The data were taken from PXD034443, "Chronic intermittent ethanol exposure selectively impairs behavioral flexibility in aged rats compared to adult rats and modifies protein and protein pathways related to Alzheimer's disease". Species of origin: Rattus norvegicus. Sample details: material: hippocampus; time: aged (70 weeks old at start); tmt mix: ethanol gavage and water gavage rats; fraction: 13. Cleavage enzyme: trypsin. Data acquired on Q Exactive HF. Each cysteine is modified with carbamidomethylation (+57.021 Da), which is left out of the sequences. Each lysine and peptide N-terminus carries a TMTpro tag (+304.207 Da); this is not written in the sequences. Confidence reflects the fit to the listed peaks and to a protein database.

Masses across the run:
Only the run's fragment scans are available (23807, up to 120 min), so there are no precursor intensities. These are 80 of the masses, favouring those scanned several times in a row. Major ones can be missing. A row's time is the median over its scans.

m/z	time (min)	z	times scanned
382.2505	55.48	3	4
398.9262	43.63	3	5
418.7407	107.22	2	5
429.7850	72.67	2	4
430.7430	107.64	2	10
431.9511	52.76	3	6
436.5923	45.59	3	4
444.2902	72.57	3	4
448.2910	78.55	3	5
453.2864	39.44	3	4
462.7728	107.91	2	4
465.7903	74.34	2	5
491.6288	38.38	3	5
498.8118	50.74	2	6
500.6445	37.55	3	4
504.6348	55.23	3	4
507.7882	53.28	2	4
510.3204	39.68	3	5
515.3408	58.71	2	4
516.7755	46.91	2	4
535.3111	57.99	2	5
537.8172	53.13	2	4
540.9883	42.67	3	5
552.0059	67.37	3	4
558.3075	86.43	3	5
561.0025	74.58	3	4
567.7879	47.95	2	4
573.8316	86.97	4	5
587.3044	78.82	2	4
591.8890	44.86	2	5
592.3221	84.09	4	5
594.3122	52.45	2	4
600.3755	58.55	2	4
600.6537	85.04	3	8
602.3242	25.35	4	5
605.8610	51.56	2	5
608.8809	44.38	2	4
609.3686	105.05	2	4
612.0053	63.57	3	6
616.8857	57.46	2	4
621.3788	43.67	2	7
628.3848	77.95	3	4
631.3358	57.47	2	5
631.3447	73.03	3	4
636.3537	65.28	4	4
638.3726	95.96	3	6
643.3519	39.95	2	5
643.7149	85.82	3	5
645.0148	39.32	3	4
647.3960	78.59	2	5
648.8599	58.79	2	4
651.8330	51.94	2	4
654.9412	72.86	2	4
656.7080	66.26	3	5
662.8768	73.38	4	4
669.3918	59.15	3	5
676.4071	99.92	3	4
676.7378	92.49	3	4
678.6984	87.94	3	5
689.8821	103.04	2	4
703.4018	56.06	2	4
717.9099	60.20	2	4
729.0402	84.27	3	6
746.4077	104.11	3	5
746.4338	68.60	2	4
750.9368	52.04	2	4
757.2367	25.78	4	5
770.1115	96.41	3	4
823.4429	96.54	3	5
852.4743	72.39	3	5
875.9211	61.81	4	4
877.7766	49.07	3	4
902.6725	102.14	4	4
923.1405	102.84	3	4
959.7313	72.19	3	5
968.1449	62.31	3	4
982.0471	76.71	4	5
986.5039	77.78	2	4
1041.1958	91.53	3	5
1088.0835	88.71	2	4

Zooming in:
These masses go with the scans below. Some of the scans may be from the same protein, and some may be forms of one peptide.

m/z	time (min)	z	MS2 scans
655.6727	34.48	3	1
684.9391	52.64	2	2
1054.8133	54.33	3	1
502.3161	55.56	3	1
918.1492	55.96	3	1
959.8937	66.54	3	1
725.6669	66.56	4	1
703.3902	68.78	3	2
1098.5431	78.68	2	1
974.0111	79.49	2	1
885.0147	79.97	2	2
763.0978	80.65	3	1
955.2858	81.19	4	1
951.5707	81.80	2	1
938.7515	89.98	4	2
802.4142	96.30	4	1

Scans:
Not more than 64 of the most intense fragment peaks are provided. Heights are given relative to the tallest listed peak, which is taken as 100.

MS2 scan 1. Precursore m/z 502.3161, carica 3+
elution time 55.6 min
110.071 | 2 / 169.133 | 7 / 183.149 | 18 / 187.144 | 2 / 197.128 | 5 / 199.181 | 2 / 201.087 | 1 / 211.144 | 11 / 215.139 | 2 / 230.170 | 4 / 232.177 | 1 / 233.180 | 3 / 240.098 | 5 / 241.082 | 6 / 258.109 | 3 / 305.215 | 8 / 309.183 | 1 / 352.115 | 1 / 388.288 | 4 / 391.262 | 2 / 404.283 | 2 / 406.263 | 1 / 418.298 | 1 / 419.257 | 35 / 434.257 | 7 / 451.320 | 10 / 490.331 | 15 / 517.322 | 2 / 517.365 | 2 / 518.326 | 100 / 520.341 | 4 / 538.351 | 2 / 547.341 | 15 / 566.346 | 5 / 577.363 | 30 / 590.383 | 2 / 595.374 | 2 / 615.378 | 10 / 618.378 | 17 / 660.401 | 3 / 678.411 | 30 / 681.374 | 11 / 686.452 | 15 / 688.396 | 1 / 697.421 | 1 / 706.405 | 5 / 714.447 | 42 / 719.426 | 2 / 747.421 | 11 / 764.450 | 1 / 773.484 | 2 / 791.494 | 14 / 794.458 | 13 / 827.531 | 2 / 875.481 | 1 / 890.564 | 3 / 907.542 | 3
What each peak is: none
Proposed sequence: not identified

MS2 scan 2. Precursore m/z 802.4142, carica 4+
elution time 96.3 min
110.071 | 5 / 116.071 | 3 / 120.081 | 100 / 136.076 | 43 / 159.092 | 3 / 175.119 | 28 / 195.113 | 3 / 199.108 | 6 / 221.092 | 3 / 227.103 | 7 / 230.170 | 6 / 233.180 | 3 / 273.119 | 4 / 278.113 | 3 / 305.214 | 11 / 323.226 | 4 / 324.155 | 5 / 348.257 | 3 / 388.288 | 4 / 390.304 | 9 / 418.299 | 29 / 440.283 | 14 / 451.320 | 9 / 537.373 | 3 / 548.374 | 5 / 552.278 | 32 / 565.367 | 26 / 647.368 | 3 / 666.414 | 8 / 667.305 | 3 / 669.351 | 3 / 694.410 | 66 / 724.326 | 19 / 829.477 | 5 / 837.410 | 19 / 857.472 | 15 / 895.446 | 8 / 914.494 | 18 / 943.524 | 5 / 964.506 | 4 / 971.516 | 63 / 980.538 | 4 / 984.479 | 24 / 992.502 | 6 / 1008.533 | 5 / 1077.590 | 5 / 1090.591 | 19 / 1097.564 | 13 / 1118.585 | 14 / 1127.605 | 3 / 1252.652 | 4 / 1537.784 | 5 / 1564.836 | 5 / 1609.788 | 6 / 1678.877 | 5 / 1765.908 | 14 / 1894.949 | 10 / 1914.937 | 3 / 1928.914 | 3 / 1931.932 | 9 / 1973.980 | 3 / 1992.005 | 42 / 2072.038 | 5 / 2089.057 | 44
What each peak is: none
Proposed sequence: unknown

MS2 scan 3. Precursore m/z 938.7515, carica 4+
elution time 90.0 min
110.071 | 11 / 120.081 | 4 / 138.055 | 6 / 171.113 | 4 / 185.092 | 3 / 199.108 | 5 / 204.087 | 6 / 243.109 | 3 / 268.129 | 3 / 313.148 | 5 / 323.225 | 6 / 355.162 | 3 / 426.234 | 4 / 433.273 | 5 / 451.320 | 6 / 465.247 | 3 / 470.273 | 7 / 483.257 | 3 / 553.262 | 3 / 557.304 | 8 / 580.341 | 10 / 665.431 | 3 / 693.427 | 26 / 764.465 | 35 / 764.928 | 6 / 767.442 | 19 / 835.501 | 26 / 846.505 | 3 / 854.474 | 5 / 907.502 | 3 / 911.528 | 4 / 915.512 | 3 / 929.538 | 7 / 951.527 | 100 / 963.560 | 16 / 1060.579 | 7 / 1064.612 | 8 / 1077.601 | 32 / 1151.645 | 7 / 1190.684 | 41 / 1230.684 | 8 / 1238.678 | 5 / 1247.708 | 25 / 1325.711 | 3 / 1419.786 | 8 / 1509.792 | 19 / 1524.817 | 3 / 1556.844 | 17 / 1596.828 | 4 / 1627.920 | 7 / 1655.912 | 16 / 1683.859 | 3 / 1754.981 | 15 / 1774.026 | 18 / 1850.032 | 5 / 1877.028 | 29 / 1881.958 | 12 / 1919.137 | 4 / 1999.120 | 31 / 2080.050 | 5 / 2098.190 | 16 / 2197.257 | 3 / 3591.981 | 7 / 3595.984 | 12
What each peak is: {"470.273": "y_4", "557.304": "y_5", "767.442": "y_7", "854.474": "y_8", "951.527": "y_9", "1064.612": "y_10", "1151.645": "y_11", "1238.678": "y_12", "1325.711": "y_13", "1509.792": "y_15", "1596.828": "y_16", "1683.859": "y_17", "1881.958": "y_19", "2080.050": "y_21", "433.273": "b_1", "580.341": "b_2", "693.427": "b_3", "764.465": "b_4", "835.501": "b_5", "963.560": "b_6", "1077.601": "b_7", "1190.684": "b_8", "1247.708": "b_9", "1060.579": "b_7-NH3", "1230.684": "b_9-NH3", "1655.912": "b_14-NH3", "665.431": "a_3", "171.113": "internal LG", "185.092": "internal SP", "199.108": "internal PT", "243.109": "internal QN", "426.234": "internal PASGL", "120.081": "Imm-F"}
Proposed sequence: QFIAAQNLGPASGLPTPTSSPSSSSLPSPLSPTPR (prob. 0.99)
Protein: RCG59206 (rCG_59206, A6KIR3)

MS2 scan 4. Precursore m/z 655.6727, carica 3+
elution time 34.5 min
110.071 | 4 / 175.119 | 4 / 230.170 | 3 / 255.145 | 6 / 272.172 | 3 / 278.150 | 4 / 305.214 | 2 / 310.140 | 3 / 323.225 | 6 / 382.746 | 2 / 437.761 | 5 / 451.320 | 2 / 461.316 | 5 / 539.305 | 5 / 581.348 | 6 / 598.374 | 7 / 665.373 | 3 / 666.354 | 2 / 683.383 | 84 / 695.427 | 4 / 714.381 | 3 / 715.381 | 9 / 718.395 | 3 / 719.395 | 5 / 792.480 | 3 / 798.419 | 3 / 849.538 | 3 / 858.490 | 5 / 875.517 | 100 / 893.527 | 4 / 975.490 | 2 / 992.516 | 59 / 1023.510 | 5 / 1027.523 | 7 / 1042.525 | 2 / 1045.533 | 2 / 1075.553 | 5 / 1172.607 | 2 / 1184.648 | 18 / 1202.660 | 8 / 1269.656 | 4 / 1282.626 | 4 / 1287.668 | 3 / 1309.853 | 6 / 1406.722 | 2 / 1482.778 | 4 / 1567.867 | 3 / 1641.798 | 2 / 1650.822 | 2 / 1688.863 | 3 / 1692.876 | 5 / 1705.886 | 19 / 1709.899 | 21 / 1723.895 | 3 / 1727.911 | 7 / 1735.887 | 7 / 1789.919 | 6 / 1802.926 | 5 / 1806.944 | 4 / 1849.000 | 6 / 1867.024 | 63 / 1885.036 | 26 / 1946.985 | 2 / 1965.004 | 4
What each peak is: {"175.119": "y_1", "272.172": "y_2", "683.383": "y_7", "992.516": "y_10", "461.316": "b_1", "598.374": "b_2", "695.427": "b_3", "792.480": "b_4", "1282.626": "b_8", "255.145": "y_2-NH3", "665.373": "y_7-H2O", "666.354": "y_7-NH3", "975.490": "y_10-NH3", "1075.553": "y_11-H3PO4", "1172.607": "y_12-H3PO4", "1269.656": "y_13-H3PO4", "1406.722": "y_14-H3PO4", "581.348": "b_2-NH3", "875.517": "b_5-H3PO4", "1184.648": "b_8-H3PO4", "1482.778": "b_12-H3PO4", "1965.004": "parent", "310.140": "internal PPD", "110.071": "Imm-H", "305.214": "whole tag"}
Proposed sequence: RHPPT(+79.97)PPDPSGGLPR (prob. 0.99)
Protein: Gamma-aminobutyric acid type B receptor subunit 1 (Gabbr1, Q9Z0U4)

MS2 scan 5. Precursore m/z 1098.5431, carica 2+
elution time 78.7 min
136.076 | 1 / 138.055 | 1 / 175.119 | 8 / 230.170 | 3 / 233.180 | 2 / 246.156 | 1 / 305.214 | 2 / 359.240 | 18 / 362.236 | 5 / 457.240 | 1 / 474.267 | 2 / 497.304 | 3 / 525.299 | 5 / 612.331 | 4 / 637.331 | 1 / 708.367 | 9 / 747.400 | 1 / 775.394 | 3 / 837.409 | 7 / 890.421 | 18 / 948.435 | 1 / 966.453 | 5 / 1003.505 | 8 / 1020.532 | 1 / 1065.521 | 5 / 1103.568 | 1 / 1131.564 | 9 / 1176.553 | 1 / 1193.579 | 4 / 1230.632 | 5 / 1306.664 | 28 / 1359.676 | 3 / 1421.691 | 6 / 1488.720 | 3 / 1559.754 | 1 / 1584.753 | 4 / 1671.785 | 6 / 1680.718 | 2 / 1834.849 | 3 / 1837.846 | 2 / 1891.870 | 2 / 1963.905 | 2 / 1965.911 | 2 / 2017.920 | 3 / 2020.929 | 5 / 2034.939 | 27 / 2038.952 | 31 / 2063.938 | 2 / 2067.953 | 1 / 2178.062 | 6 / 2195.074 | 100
What each peak is: {"175.119": "y_1", "246.156": "y_2", "359.240": "y_3", "474.267": "y_4", "637.331": "y_5", "708.367": "y_6", "837.409": "y_7", "966.453": "y_8", "1065.521": "y_9", "1193.579": "y_10", "1306.664": "y_11", "1421.691": "y_12", "1584.753": "y_13", "1671.785": "y_14", "1834.849": "y_15", "362.236": "b_1", "525.299": "b_2", "612.331": "b_3", "775.394": "b_4", "890.421": "b_5", "1003.505": "b_6", "1131.564": "b_7", "1230.632": "b_8", "1359.676": "b_9", "1488.720": "b_10", "1559.754": "b_11", "1837.846": "b_13", "457.240": "y_4-NH3", "948.435": "y_8-H2O", "1176.553": "y_10-NH3", "497.304": "a_2", "747.400": "a_4", "1103.568": "a_7", "136.076": "Imm-Y", "305.214": "whole tag"}
Proposed sequence: GYSYDLQVEEAYDLAR (prob. 0.99)
Protein: Proteasome subunit beta type-5 (Psmb5, P28075)

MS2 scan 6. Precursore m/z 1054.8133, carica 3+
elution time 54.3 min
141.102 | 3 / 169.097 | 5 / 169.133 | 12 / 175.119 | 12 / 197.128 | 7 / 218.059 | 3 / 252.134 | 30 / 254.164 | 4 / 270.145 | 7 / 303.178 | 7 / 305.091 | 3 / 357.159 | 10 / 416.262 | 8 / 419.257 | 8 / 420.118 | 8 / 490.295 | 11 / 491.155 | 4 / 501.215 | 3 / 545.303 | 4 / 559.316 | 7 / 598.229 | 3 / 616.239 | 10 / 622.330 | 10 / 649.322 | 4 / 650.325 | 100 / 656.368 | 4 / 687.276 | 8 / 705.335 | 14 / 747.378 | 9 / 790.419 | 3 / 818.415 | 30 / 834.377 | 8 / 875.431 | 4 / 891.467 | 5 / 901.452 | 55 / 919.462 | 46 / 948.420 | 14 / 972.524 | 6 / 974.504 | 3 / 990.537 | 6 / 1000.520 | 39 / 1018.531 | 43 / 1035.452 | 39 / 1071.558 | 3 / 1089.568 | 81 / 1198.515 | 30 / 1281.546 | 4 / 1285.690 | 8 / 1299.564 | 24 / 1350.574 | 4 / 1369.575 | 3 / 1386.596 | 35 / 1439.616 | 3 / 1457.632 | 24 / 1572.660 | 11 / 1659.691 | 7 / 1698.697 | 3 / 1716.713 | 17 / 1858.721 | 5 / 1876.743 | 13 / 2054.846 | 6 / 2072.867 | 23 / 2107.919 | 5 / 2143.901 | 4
What each peak is: {"175.119": "y_1", "303.178": "y_2", "416.262": "y_3", "545.303": "y_4", "705.335": "y_5", "834.377": "y_6", "948.420": "y_7", "1035.452": "y_8", "1198.515": "y_9", "1299.564": "y_10", "1386.596": "y_11", "1457.632": "y_12", "1572.660": "y_13", "1659.691": "y_14", "1716.713": "y_15", "1876.743": "y_16", "2072.867": "y_18", "2143.901": "y_19", "419.257": "b_1", "490.295": "b_2", "650.325": "b_3", "747.378": "b_4", "818.415": "b_5", "919.462": "b_6", "1018.531": "b_7", "1089.568": "b_8", "1285.690": "b_10", "1281.546": "y_10-H2O", "1369.575": "y_11-NH3", "1439.616": "y_12-H2O", "1698.697": "y_15-H2O", "1858.721": "y_16-H2O", "2054.846": "y_18-H2O", "901.452": "b_6-H2O", "1000.520": "b_7-H2O", "1071.558": "b_8-H2O", "622.330": "a_3", "790.419": "a_5", "891.467": "a_6", "990.537": "a_7", "141.102": "internal PA-CO", "169.097": "internal PA", "169.133": "internal PV-CO", "197.128": "internal PV", "218.059": "internal CG", "252.134": "internal PAT-H2O", "270.145": "internal PAT", "305.091": "internal CGS", "357.159": "internal PVC", "420.118": "internal CGSD", "491.155": "internal SNEC", "501.215": "internal PVCGS", "616.239": "internal PVCGSD"}
Proposed sequence: NACPATVAPVCGSDASTYSNECELQR as its M+1 isotope (prob. 0.99)
Protein: Agrin (Agrn, P25304)

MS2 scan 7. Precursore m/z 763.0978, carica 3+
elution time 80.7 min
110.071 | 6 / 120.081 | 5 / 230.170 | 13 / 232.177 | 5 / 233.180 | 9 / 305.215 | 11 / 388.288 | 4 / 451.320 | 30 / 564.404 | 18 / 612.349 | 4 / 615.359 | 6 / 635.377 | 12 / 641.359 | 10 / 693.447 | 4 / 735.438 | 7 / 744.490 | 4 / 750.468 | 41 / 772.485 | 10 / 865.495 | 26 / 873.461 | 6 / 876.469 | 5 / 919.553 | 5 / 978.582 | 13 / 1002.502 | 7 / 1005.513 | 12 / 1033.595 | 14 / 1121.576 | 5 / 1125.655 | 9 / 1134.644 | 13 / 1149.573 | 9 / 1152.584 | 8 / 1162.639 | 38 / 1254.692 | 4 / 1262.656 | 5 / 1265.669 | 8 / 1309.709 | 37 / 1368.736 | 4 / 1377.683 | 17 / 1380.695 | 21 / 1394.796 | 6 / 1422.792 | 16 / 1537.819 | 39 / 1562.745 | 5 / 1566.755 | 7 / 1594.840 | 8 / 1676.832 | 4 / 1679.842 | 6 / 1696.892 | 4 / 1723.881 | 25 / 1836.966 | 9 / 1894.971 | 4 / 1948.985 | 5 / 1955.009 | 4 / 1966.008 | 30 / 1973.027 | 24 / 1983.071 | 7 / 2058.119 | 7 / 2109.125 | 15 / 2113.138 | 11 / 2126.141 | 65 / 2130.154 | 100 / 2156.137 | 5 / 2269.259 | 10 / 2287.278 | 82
What each peak is: {"451.320": "y_1", "564.404": "y_2", "693.447": "y_3", "750.468": "y_4", "865.495": "y_5", "1422.792": "b_7", "1537.819": "b_8", "1594.840": "b_9", "1723.881": "b_10", "1836.966": "b_11", "1394.796": "a_7", "2287.278": "parent", "305.215": "whole tag"}
Proposed sequence: KAM(+31.99)PEPQDGELK (prob. 0.35)
Protein: Vesicle amine transport 1-like (Vat1l, M0R3N4), if the peptide is right

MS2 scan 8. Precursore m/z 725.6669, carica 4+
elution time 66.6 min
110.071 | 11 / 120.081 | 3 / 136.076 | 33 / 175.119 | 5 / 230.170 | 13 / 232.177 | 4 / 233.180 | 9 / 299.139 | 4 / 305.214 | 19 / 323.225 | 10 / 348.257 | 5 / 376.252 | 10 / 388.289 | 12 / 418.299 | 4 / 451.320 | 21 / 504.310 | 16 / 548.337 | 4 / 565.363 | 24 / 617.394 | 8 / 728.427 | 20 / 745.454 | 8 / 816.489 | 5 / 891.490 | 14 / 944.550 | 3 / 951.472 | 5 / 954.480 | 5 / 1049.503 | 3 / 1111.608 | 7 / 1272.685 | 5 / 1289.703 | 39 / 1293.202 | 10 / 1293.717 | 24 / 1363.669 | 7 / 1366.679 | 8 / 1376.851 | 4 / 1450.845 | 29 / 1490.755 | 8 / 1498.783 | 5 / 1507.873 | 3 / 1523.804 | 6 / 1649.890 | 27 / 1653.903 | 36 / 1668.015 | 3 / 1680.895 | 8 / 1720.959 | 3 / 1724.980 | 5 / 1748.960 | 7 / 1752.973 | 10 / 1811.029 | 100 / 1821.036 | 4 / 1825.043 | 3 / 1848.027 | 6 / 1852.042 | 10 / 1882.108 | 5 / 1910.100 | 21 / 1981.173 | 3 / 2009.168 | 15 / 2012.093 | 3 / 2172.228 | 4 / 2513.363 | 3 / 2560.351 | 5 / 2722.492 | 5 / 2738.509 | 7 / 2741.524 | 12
What each peak is: {"451.320": "y_1", "565.363": "y_2", "728.427": "y_3", "891.490": "y_4", "1523.804": "y_10", "376.252": "b_1", "504.310": "b_2", "617.394": "b_3", "745.454": "b_4", "816.489": "b_5", "944.550": "b_6", "1376.851": "b_7", "1811.029": "b_11", "1910.100": "b_12", "2009.168": "b_13", "2172.228": "b_14", "548.337": "y_2-NH3", "348.257": "a_1", "1882.108": "a_12", "1981.173": "a_13", "136.076": "Imm-Y", "305.214": "whole tag"}
Proposed sequence: AQIQAQKPSIDVVYYNK plus a sodium ion in place of a proton (+21.982 Da), site not determined (prob. 0.90)
Protein: Sideroflexin-3 (Sfxn3, Q9JHY2)

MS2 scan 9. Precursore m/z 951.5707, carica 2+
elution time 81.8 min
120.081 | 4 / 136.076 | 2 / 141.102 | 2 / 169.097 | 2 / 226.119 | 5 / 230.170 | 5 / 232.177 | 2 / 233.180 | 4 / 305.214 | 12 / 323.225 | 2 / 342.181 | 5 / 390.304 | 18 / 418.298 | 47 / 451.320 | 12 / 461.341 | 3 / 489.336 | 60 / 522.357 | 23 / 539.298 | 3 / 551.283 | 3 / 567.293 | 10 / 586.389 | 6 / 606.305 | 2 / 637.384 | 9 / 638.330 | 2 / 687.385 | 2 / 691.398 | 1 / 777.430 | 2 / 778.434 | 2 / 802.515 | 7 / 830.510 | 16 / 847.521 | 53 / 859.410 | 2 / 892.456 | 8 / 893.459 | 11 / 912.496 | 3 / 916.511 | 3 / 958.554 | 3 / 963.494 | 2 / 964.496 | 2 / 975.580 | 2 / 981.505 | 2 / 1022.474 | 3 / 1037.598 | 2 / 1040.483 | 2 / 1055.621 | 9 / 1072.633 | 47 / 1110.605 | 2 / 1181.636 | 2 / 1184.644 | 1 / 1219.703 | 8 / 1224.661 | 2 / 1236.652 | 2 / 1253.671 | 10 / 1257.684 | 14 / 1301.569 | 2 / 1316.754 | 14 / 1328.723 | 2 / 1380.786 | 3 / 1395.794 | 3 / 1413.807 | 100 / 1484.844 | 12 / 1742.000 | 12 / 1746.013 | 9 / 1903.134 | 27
What each peak is: none
Proposed sequence: unknown

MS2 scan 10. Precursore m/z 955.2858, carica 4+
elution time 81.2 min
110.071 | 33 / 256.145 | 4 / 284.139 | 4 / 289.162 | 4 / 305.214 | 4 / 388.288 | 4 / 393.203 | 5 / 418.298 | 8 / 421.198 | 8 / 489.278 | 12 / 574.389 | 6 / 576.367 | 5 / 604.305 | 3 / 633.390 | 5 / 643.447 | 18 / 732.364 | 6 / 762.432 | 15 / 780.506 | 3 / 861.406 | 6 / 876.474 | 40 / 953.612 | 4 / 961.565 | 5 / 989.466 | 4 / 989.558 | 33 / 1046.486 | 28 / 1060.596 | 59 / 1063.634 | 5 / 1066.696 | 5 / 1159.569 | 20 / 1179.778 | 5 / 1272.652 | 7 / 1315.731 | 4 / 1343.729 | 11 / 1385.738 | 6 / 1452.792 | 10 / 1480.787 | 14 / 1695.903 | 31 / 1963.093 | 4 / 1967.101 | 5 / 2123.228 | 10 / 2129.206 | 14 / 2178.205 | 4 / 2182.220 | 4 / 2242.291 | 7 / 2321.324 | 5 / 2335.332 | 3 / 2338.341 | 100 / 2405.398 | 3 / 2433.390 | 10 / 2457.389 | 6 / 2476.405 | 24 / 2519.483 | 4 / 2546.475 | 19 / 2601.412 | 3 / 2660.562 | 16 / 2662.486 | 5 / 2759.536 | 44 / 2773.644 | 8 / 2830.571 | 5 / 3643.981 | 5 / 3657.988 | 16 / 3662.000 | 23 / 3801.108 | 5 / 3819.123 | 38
What each peak is: {"289.162": "y_3", "489.278": "y_5", "604.305": "y_6", "732.364": "y_7", "861.406": "y_8", "989.466": "y_9", "1046.486": "y_10", "1159.569": "y_11", "1272.652": "y_12", "1385.738": "y_13", "1695.903": "y_17", "2338.341": "y_20", "418.298": "b_1", "576.367": "b_3", "633.390": "b_4", "762.432": "b_5", "876.474": "b_6", "989.558": "b_7", "1060.596": "b_8", "1343.729": "b_10", "1480.787": "b_11", "2123.228": "b_14", "2433.390": "b_18", "2546.475": "b_19", "3643.981": "b_30", "2321.324": "y_20-NH3", "2457.389": "y_21-H2O", "961.565": "a_7", "1315.731": "a_10", "1452.792": "a_11", "2405.398": "a_18", "256.145": "internal PW-CO", "284.139": "internal PW", "421.198": "internal PWH", "643.447": "internal PIK", "780.506": "internal HPIK", "1063.634": "internal PWHPIK", "110.071": "Imm-H", "305.214": "whole tag"}
Proposed sequence: LGTGENLAPWHPIKPGGVLILGQEQDTVGGR (prob. 0.99)
Protein: Neuronal pentraxin-2 (Nptx2, P97738)

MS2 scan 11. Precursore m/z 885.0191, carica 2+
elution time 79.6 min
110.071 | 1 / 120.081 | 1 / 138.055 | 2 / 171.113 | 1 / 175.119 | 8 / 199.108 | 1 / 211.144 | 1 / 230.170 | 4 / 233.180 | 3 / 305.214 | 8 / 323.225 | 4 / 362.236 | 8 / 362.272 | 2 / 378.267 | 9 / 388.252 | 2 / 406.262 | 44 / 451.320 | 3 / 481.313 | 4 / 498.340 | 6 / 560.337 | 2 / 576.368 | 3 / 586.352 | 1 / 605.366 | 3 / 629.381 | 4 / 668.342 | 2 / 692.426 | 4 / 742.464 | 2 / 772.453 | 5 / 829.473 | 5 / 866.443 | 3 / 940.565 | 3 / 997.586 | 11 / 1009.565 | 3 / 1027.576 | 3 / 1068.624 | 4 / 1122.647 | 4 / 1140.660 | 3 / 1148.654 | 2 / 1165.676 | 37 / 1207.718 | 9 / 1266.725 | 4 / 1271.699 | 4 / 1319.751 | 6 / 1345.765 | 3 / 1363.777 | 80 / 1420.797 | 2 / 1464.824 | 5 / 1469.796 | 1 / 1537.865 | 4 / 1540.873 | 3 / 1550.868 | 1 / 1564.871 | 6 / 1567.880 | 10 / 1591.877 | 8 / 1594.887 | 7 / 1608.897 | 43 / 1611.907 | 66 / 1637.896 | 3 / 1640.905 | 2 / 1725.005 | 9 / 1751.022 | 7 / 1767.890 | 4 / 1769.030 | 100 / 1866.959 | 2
What each peak is: {"175.119": "y_1", "498.340": "y_4", "629.381": "y_5", "742.464": "y_6", "940.565": "y_8", "997.586": "y_9", "1068.624": "y_10", "1165.676": "y_11", "1266.725": "y_12", "1363.777": "y_13", "406.262": "b_1", "772.453": "b_5", "829.473": "b_6", "1027.576": "b_8", "1140.660": "b_9", "1271.699": "b_10", "481.313": "y_4-NH3", "1148.654": "y_11-NH3", "1345.765": "y_13-H2O", "586.352": "b_3-H2O", "1009.565": "b_8-H2O", "1122.647": "b_9-H2O", "378.267": "a_1", "576.368": "a_3", "1769.030": "parent", "171.113": "internal PT-CO", "199.108": "internal PT", "211.144": "internal PL", "305.214": "whole tag"}
Proposed sequence: TPTPAGPTIMPLIR (prob. 0.99)
Protein: KH domain-containing RNA-binding protein QKI (Qki, Q91XU1)

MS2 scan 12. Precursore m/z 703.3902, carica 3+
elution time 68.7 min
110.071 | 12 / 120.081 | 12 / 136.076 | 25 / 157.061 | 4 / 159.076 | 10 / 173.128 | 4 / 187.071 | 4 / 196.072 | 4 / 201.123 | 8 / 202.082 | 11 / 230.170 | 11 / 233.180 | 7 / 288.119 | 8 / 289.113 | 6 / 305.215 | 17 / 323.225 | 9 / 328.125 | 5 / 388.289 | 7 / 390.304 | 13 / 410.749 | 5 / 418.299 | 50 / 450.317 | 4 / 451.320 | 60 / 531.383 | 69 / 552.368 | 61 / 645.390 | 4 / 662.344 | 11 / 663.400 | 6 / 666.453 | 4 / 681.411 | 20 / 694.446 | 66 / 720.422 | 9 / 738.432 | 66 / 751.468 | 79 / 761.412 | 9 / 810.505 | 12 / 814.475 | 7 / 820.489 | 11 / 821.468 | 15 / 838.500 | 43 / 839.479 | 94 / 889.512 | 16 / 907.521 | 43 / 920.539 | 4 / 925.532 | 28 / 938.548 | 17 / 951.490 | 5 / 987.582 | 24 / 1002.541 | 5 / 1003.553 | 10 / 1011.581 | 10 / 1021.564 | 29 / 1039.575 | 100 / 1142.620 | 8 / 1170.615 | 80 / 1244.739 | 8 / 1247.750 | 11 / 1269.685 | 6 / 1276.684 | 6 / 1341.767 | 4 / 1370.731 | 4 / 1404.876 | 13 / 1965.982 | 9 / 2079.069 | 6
What each peak is: {"451.320": "y_1", "552.368": "y_2", "681.411": "y_3", "738.432": "y_4", "839.479": "y_5", "938.548": "y_6", "418.299": "b_1", "531.383": "b_2", "694.446": "b_3", "751.468": "b_4", "838.500": "b_5", "925.532": "b_6", "1039.575": "b_7", "1170.615": "b_8", "1269.685": "b_9", "1370.731": "b_10", "663.400": "y_3-H2O", "720.422": "y_4-H2O", "821.468": "y_5-H2O", "920.539": "y_6-H2O", "820.489": "b_5-H2O", "907.521": "b_6-H2O", "1021.564": "b_7-H2O", "390.304": "a_1", "666.453": "a_3", "810.505": "a_5", "1011.581": "a_7", "1142.620": "a_8", "159.076": "internal TG", "173.128": "internal VT-CO", "187.071": "internal GE", "201.123": "internal VT", "202.082": "internal SN", "288.119": "internal TGE", "289.113": "internal SSN", "136.076": "Imm-Y", "305.215": "whole tag"}
Proposed sequence: ILYGSSNMVTGETK (prob. 0.99)
Protein: Vesicle amine transport 1-like (Vat1l, M0R3N4)

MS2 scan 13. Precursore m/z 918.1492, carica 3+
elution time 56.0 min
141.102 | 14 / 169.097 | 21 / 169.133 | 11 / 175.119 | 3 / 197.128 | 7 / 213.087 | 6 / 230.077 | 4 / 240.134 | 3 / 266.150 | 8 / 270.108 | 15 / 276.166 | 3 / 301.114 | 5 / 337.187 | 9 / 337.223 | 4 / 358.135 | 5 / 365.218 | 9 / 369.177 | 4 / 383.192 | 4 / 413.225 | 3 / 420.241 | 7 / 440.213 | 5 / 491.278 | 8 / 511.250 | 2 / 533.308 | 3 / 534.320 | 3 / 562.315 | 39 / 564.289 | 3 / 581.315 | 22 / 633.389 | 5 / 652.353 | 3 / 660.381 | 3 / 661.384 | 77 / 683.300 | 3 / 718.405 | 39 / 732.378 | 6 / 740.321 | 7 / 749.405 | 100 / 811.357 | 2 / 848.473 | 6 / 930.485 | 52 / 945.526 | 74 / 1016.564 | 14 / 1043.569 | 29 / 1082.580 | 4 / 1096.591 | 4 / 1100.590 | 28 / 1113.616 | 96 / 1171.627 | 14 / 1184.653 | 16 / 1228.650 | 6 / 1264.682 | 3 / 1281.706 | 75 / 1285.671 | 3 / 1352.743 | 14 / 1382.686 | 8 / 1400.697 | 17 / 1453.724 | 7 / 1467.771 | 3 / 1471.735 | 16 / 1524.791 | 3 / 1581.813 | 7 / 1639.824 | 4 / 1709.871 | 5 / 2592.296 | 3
What each peak is: {"175.119": "y_1", "276.166": "y_2", "413.225": "y_3", "581.315": "y_5", "652.353": "y_6", "749.405": "y_7", "848.473": "y_8", "945.526": "y_9", "1016.564": "y_10", "1113.616": "y_11", "1184.653": "y_12", "1281.706": "y_13", "1352.743": "y_14", "1467.771": "y_15", "1524.791": "y_16", "1581.813": "y_17", "1709.871": "y_19", "420.241": "b_1", "491.278": "b_2", "562.315": "b_3", "661.384": "b_4", "718.405": "b_5", "930.485": "b_7", "1043.569": "b_8", "1100.590": "b_9", "1171.627": "b_10", "1228.650": "b_11", "1285.671": "b_12", "1400.697": "b_13", "1471.735": "b_14", "1639.824": "b_16", "564.289": "y_5-NH3", "732.378": "y_7-NH3", "1096.591": "y_11-NH3", "1264.682": "y_13-NH3", "1082.580": "b_9-H2O", "1382.686": "b_13-H2O", "1453.724": "b_14-H2O", "534.320": "a_3", "633.389": "a_4", "141.102": "internal AP-CO", "169.097": "internal AP", "169.133": "internal PV-CO", "197.128": "internal PV", "213.087": "internal PD", "230.077": "internal GGD", "240.134": "internal APA", "266.150": "internal PAP", "270.108": "internal GPD", "301.114": "internal AGGD", "337.187": "internal APAP", "365.218": "internal PAPV", "369.177": "internal VGPD", "383.192": "internal GPDL", "511.250": "internal PDLGAG", "533.308": "internal PAPAPV"}
Proposed sequence: DAAVGPDLGAGGDAPAPAPVPAPAHTR (prob. 0.99)
Protein: diacylglycerol O-acyltransferase (rCG_59622, A6HSA4)

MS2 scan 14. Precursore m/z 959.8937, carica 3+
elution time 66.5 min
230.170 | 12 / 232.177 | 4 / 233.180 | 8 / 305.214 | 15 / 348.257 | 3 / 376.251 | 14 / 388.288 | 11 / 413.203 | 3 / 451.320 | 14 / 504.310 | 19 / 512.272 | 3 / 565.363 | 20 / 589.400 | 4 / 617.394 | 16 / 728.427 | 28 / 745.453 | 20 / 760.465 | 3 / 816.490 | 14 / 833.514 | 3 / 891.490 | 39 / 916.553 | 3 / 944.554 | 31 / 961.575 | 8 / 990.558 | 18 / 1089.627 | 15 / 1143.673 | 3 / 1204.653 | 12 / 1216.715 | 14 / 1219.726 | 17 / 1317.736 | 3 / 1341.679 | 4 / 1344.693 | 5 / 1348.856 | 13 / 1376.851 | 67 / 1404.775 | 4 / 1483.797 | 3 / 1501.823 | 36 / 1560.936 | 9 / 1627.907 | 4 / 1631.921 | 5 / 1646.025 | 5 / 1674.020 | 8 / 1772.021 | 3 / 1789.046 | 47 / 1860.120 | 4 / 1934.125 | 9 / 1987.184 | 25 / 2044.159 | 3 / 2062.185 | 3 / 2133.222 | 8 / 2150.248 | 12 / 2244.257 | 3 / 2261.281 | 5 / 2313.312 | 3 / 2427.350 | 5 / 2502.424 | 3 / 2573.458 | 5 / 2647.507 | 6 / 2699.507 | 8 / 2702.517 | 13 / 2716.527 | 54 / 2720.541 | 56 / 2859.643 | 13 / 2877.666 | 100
Relative to scan 8, this peptide measures about 21.98 Da lighter. Shared peaks include scan 8's b_4, b_5, b_6, b_7, y_1, y_2, y_3 and y_4. Shifted by that mass: scan 8's b_11 to 1789.046, b_13 to 1987.184, b_14 to 2150.248, y_10 to 1501.823.
What each peak is: {"451.320": "y_1", "565.363": "y_2", "728.427": "y_3", "891.490": "y_4", "990.558": "y_5", "1089.627": "y_6", "1204.653": "y_7", "1317.736": "y_8", "1404.775": "y_9", "1501.823": "y_10", "1934.125": "y_11", "2062.185": "y_12", "2133.222": "y_13", "2261.281": "y_14", "2502.424": "y_16", "376.251": "b_1", "504.310": "b_2", "617.394": "b_3", "745.453": "b_4", "816.490": "b_5", "944.554": "b_6", "1376.851": "b_7", "1560.936": "b_9", "1674.020": "b_10", "1789.046": "b_11", "1987.184": "b_13", "2150.248": "b_14", "2313.312": "b_15", "2427.350": "b_16", "2044.159": "y_12-H2O", "2244.257": "y_14-NH3", "1772.021": "b_11-NH3", "348.257": "a_1", "589.400": "a_3", "916.553": "a_6", "1348.856": "a_7", "1646.025": "a_10", "2877.666": "parent", "413.203": "internal PSID", "512.272": "internal PSIDV", "760.465": "internal QAQK", "305.214": "whole tag"}
Proposed sequence: AQIQAQKPSIDVVYYNK (prob. 0.99)
Protein: Sideroflexin-3 (Sfxn3, Q9JHY2)

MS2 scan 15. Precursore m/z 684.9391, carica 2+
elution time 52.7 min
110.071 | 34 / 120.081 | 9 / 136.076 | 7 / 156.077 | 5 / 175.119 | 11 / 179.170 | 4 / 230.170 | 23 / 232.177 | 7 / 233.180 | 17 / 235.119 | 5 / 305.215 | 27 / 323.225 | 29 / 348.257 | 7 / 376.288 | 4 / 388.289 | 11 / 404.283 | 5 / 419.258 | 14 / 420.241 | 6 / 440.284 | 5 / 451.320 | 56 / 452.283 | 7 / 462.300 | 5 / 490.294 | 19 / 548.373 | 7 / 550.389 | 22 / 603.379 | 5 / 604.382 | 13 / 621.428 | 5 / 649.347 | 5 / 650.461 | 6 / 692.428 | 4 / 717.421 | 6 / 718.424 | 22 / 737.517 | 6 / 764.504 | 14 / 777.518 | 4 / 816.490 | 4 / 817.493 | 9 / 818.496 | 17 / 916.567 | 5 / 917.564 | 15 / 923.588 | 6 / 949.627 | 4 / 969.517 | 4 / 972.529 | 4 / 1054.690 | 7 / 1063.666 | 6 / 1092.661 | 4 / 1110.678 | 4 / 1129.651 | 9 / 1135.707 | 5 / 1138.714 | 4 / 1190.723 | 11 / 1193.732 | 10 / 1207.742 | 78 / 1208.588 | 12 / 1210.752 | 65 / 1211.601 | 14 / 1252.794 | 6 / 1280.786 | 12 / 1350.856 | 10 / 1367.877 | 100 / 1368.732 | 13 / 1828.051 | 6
What each peak is: {"451.320": "y_1", "621.428": "y_3", "777.518": "y_5", "305.215": "whole tag"}
Proposed sequence: TSVGVGLK (prob. 0.90)
Protein: Agrin (Agrn, P25304)

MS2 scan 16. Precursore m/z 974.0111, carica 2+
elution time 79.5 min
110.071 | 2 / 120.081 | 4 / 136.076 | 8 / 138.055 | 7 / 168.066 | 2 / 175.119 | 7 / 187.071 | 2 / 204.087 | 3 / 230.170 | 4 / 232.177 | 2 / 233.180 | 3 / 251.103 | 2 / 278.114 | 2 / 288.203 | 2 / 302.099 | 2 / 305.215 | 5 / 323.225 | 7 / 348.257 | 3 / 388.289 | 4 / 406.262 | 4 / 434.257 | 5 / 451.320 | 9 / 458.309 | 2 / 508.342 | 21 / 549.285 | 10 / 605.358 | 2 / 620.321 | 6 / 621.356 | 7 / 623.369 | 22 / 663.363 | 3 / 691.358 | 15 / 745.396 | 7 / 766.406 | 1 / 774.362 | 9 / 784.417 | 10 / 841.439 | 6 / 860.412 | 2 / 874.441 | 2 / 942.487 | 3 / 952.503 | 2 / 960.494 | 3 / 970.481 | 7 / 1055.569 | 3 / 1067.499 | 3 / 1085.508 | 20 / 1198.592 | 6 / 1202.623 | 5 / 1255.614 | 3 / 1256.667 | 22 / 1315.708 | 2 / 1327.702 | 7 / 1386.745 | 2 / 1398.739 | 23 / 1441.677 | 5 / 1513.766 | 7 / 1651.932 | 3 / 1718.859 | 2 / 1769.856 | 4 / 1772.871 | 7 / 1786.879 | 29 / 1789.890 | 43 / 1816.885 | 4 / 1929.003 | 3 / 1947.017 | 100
What each peak is: {"175.119": "y_1", "745.396": "y_6", "874.441": "y_7", "1256.667": "y_11", "1327.702": "y_12", "1398.739": "y_13", "1513.766": "y_14", "434.257": "b_1", "549.285": "b_2", "620.321": "b_3", "691.358": "b_4", "960.494": "b_7", "1202.623": "b_9", "1315.708": "b_10", "1386.745": "b_11", "841.439": "b_6-H2O", "942.487": "b_7-H2O", "1055.569": "b_8-H2O", "406.262": "a_1", "663.363": "a_4", "1947.017": "parent", "305.215": "whole tag"}
Proposed sequence: EDAAPATLELAAWER (prob. 0.99)
Protein: Receptor-type tyrosine-protein phosphatase S (Ptprs, Q64605)

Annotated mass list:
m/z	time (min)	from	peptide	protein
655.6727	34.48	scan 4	RHPPT(+79.97)PPDPSGGLPR	Gabbr1
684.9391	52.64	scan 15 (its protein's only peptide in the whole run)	TSVGVGLK	Agrn (rests on one peptide)
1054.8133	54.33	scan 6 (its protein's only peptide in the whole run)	NACPATVAPVCGSDASTYSNECELQR as its M+1 isotope	Agrn (rests on one peptide)
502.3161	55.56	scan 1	unknown	-
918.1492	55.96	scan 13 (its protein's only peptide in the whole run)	DAAVGPDLGAGGDAPAPAPVPAPAHTR	diacylglycerol O-acyltransferase (A6HSA4) (rests on one peptide)
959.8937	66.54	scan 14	AQIQAQKPSIDVVYYNK	Sfxn3
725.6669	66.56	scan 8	AQIQAQKPSIDVVYYNK and a sodium ion in place of a proton (+21.982 Da), position not fixed by the fragments	Sfxn3
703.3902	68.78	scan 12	ILYGSSNMVTGETK	Vat1l
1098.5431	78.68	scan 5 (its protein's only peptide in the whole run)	GYSYDLQVEEAYDLAR	Psmb5 (rests on one peptide)
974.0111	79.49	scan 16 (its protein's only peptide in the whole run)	EDAAPATLELAAWER	Ptprs (rests on one peptide)
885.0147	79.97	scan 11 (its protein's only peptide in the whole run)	TPTPAGPTIMPLIR	Qki (rests on one peptide)
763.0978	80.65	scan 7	KAM(+31.99)PEPQDGELK (only a guess)	Vat1l, if the peptide is right
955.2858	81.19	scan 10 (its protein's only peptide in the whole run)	LGTGENLAPWHPIKPGGVLILGQEQDTVGGR	Nptx2 (rests on one peptide)
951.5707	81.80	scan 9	unknown	-
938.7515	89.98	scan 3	QFIAAQNLGPASGLPTPTSSPSSSSLPSPLSPTPR	RCG59206 (A6KIR3)
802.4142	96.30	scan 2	unknown	-

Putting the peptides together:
- Scans 6 and 15: 2 peptides of Agrin (Agrn, P25304). These scans cover residues 95-120 and 1401-1408 of its 1959 residues.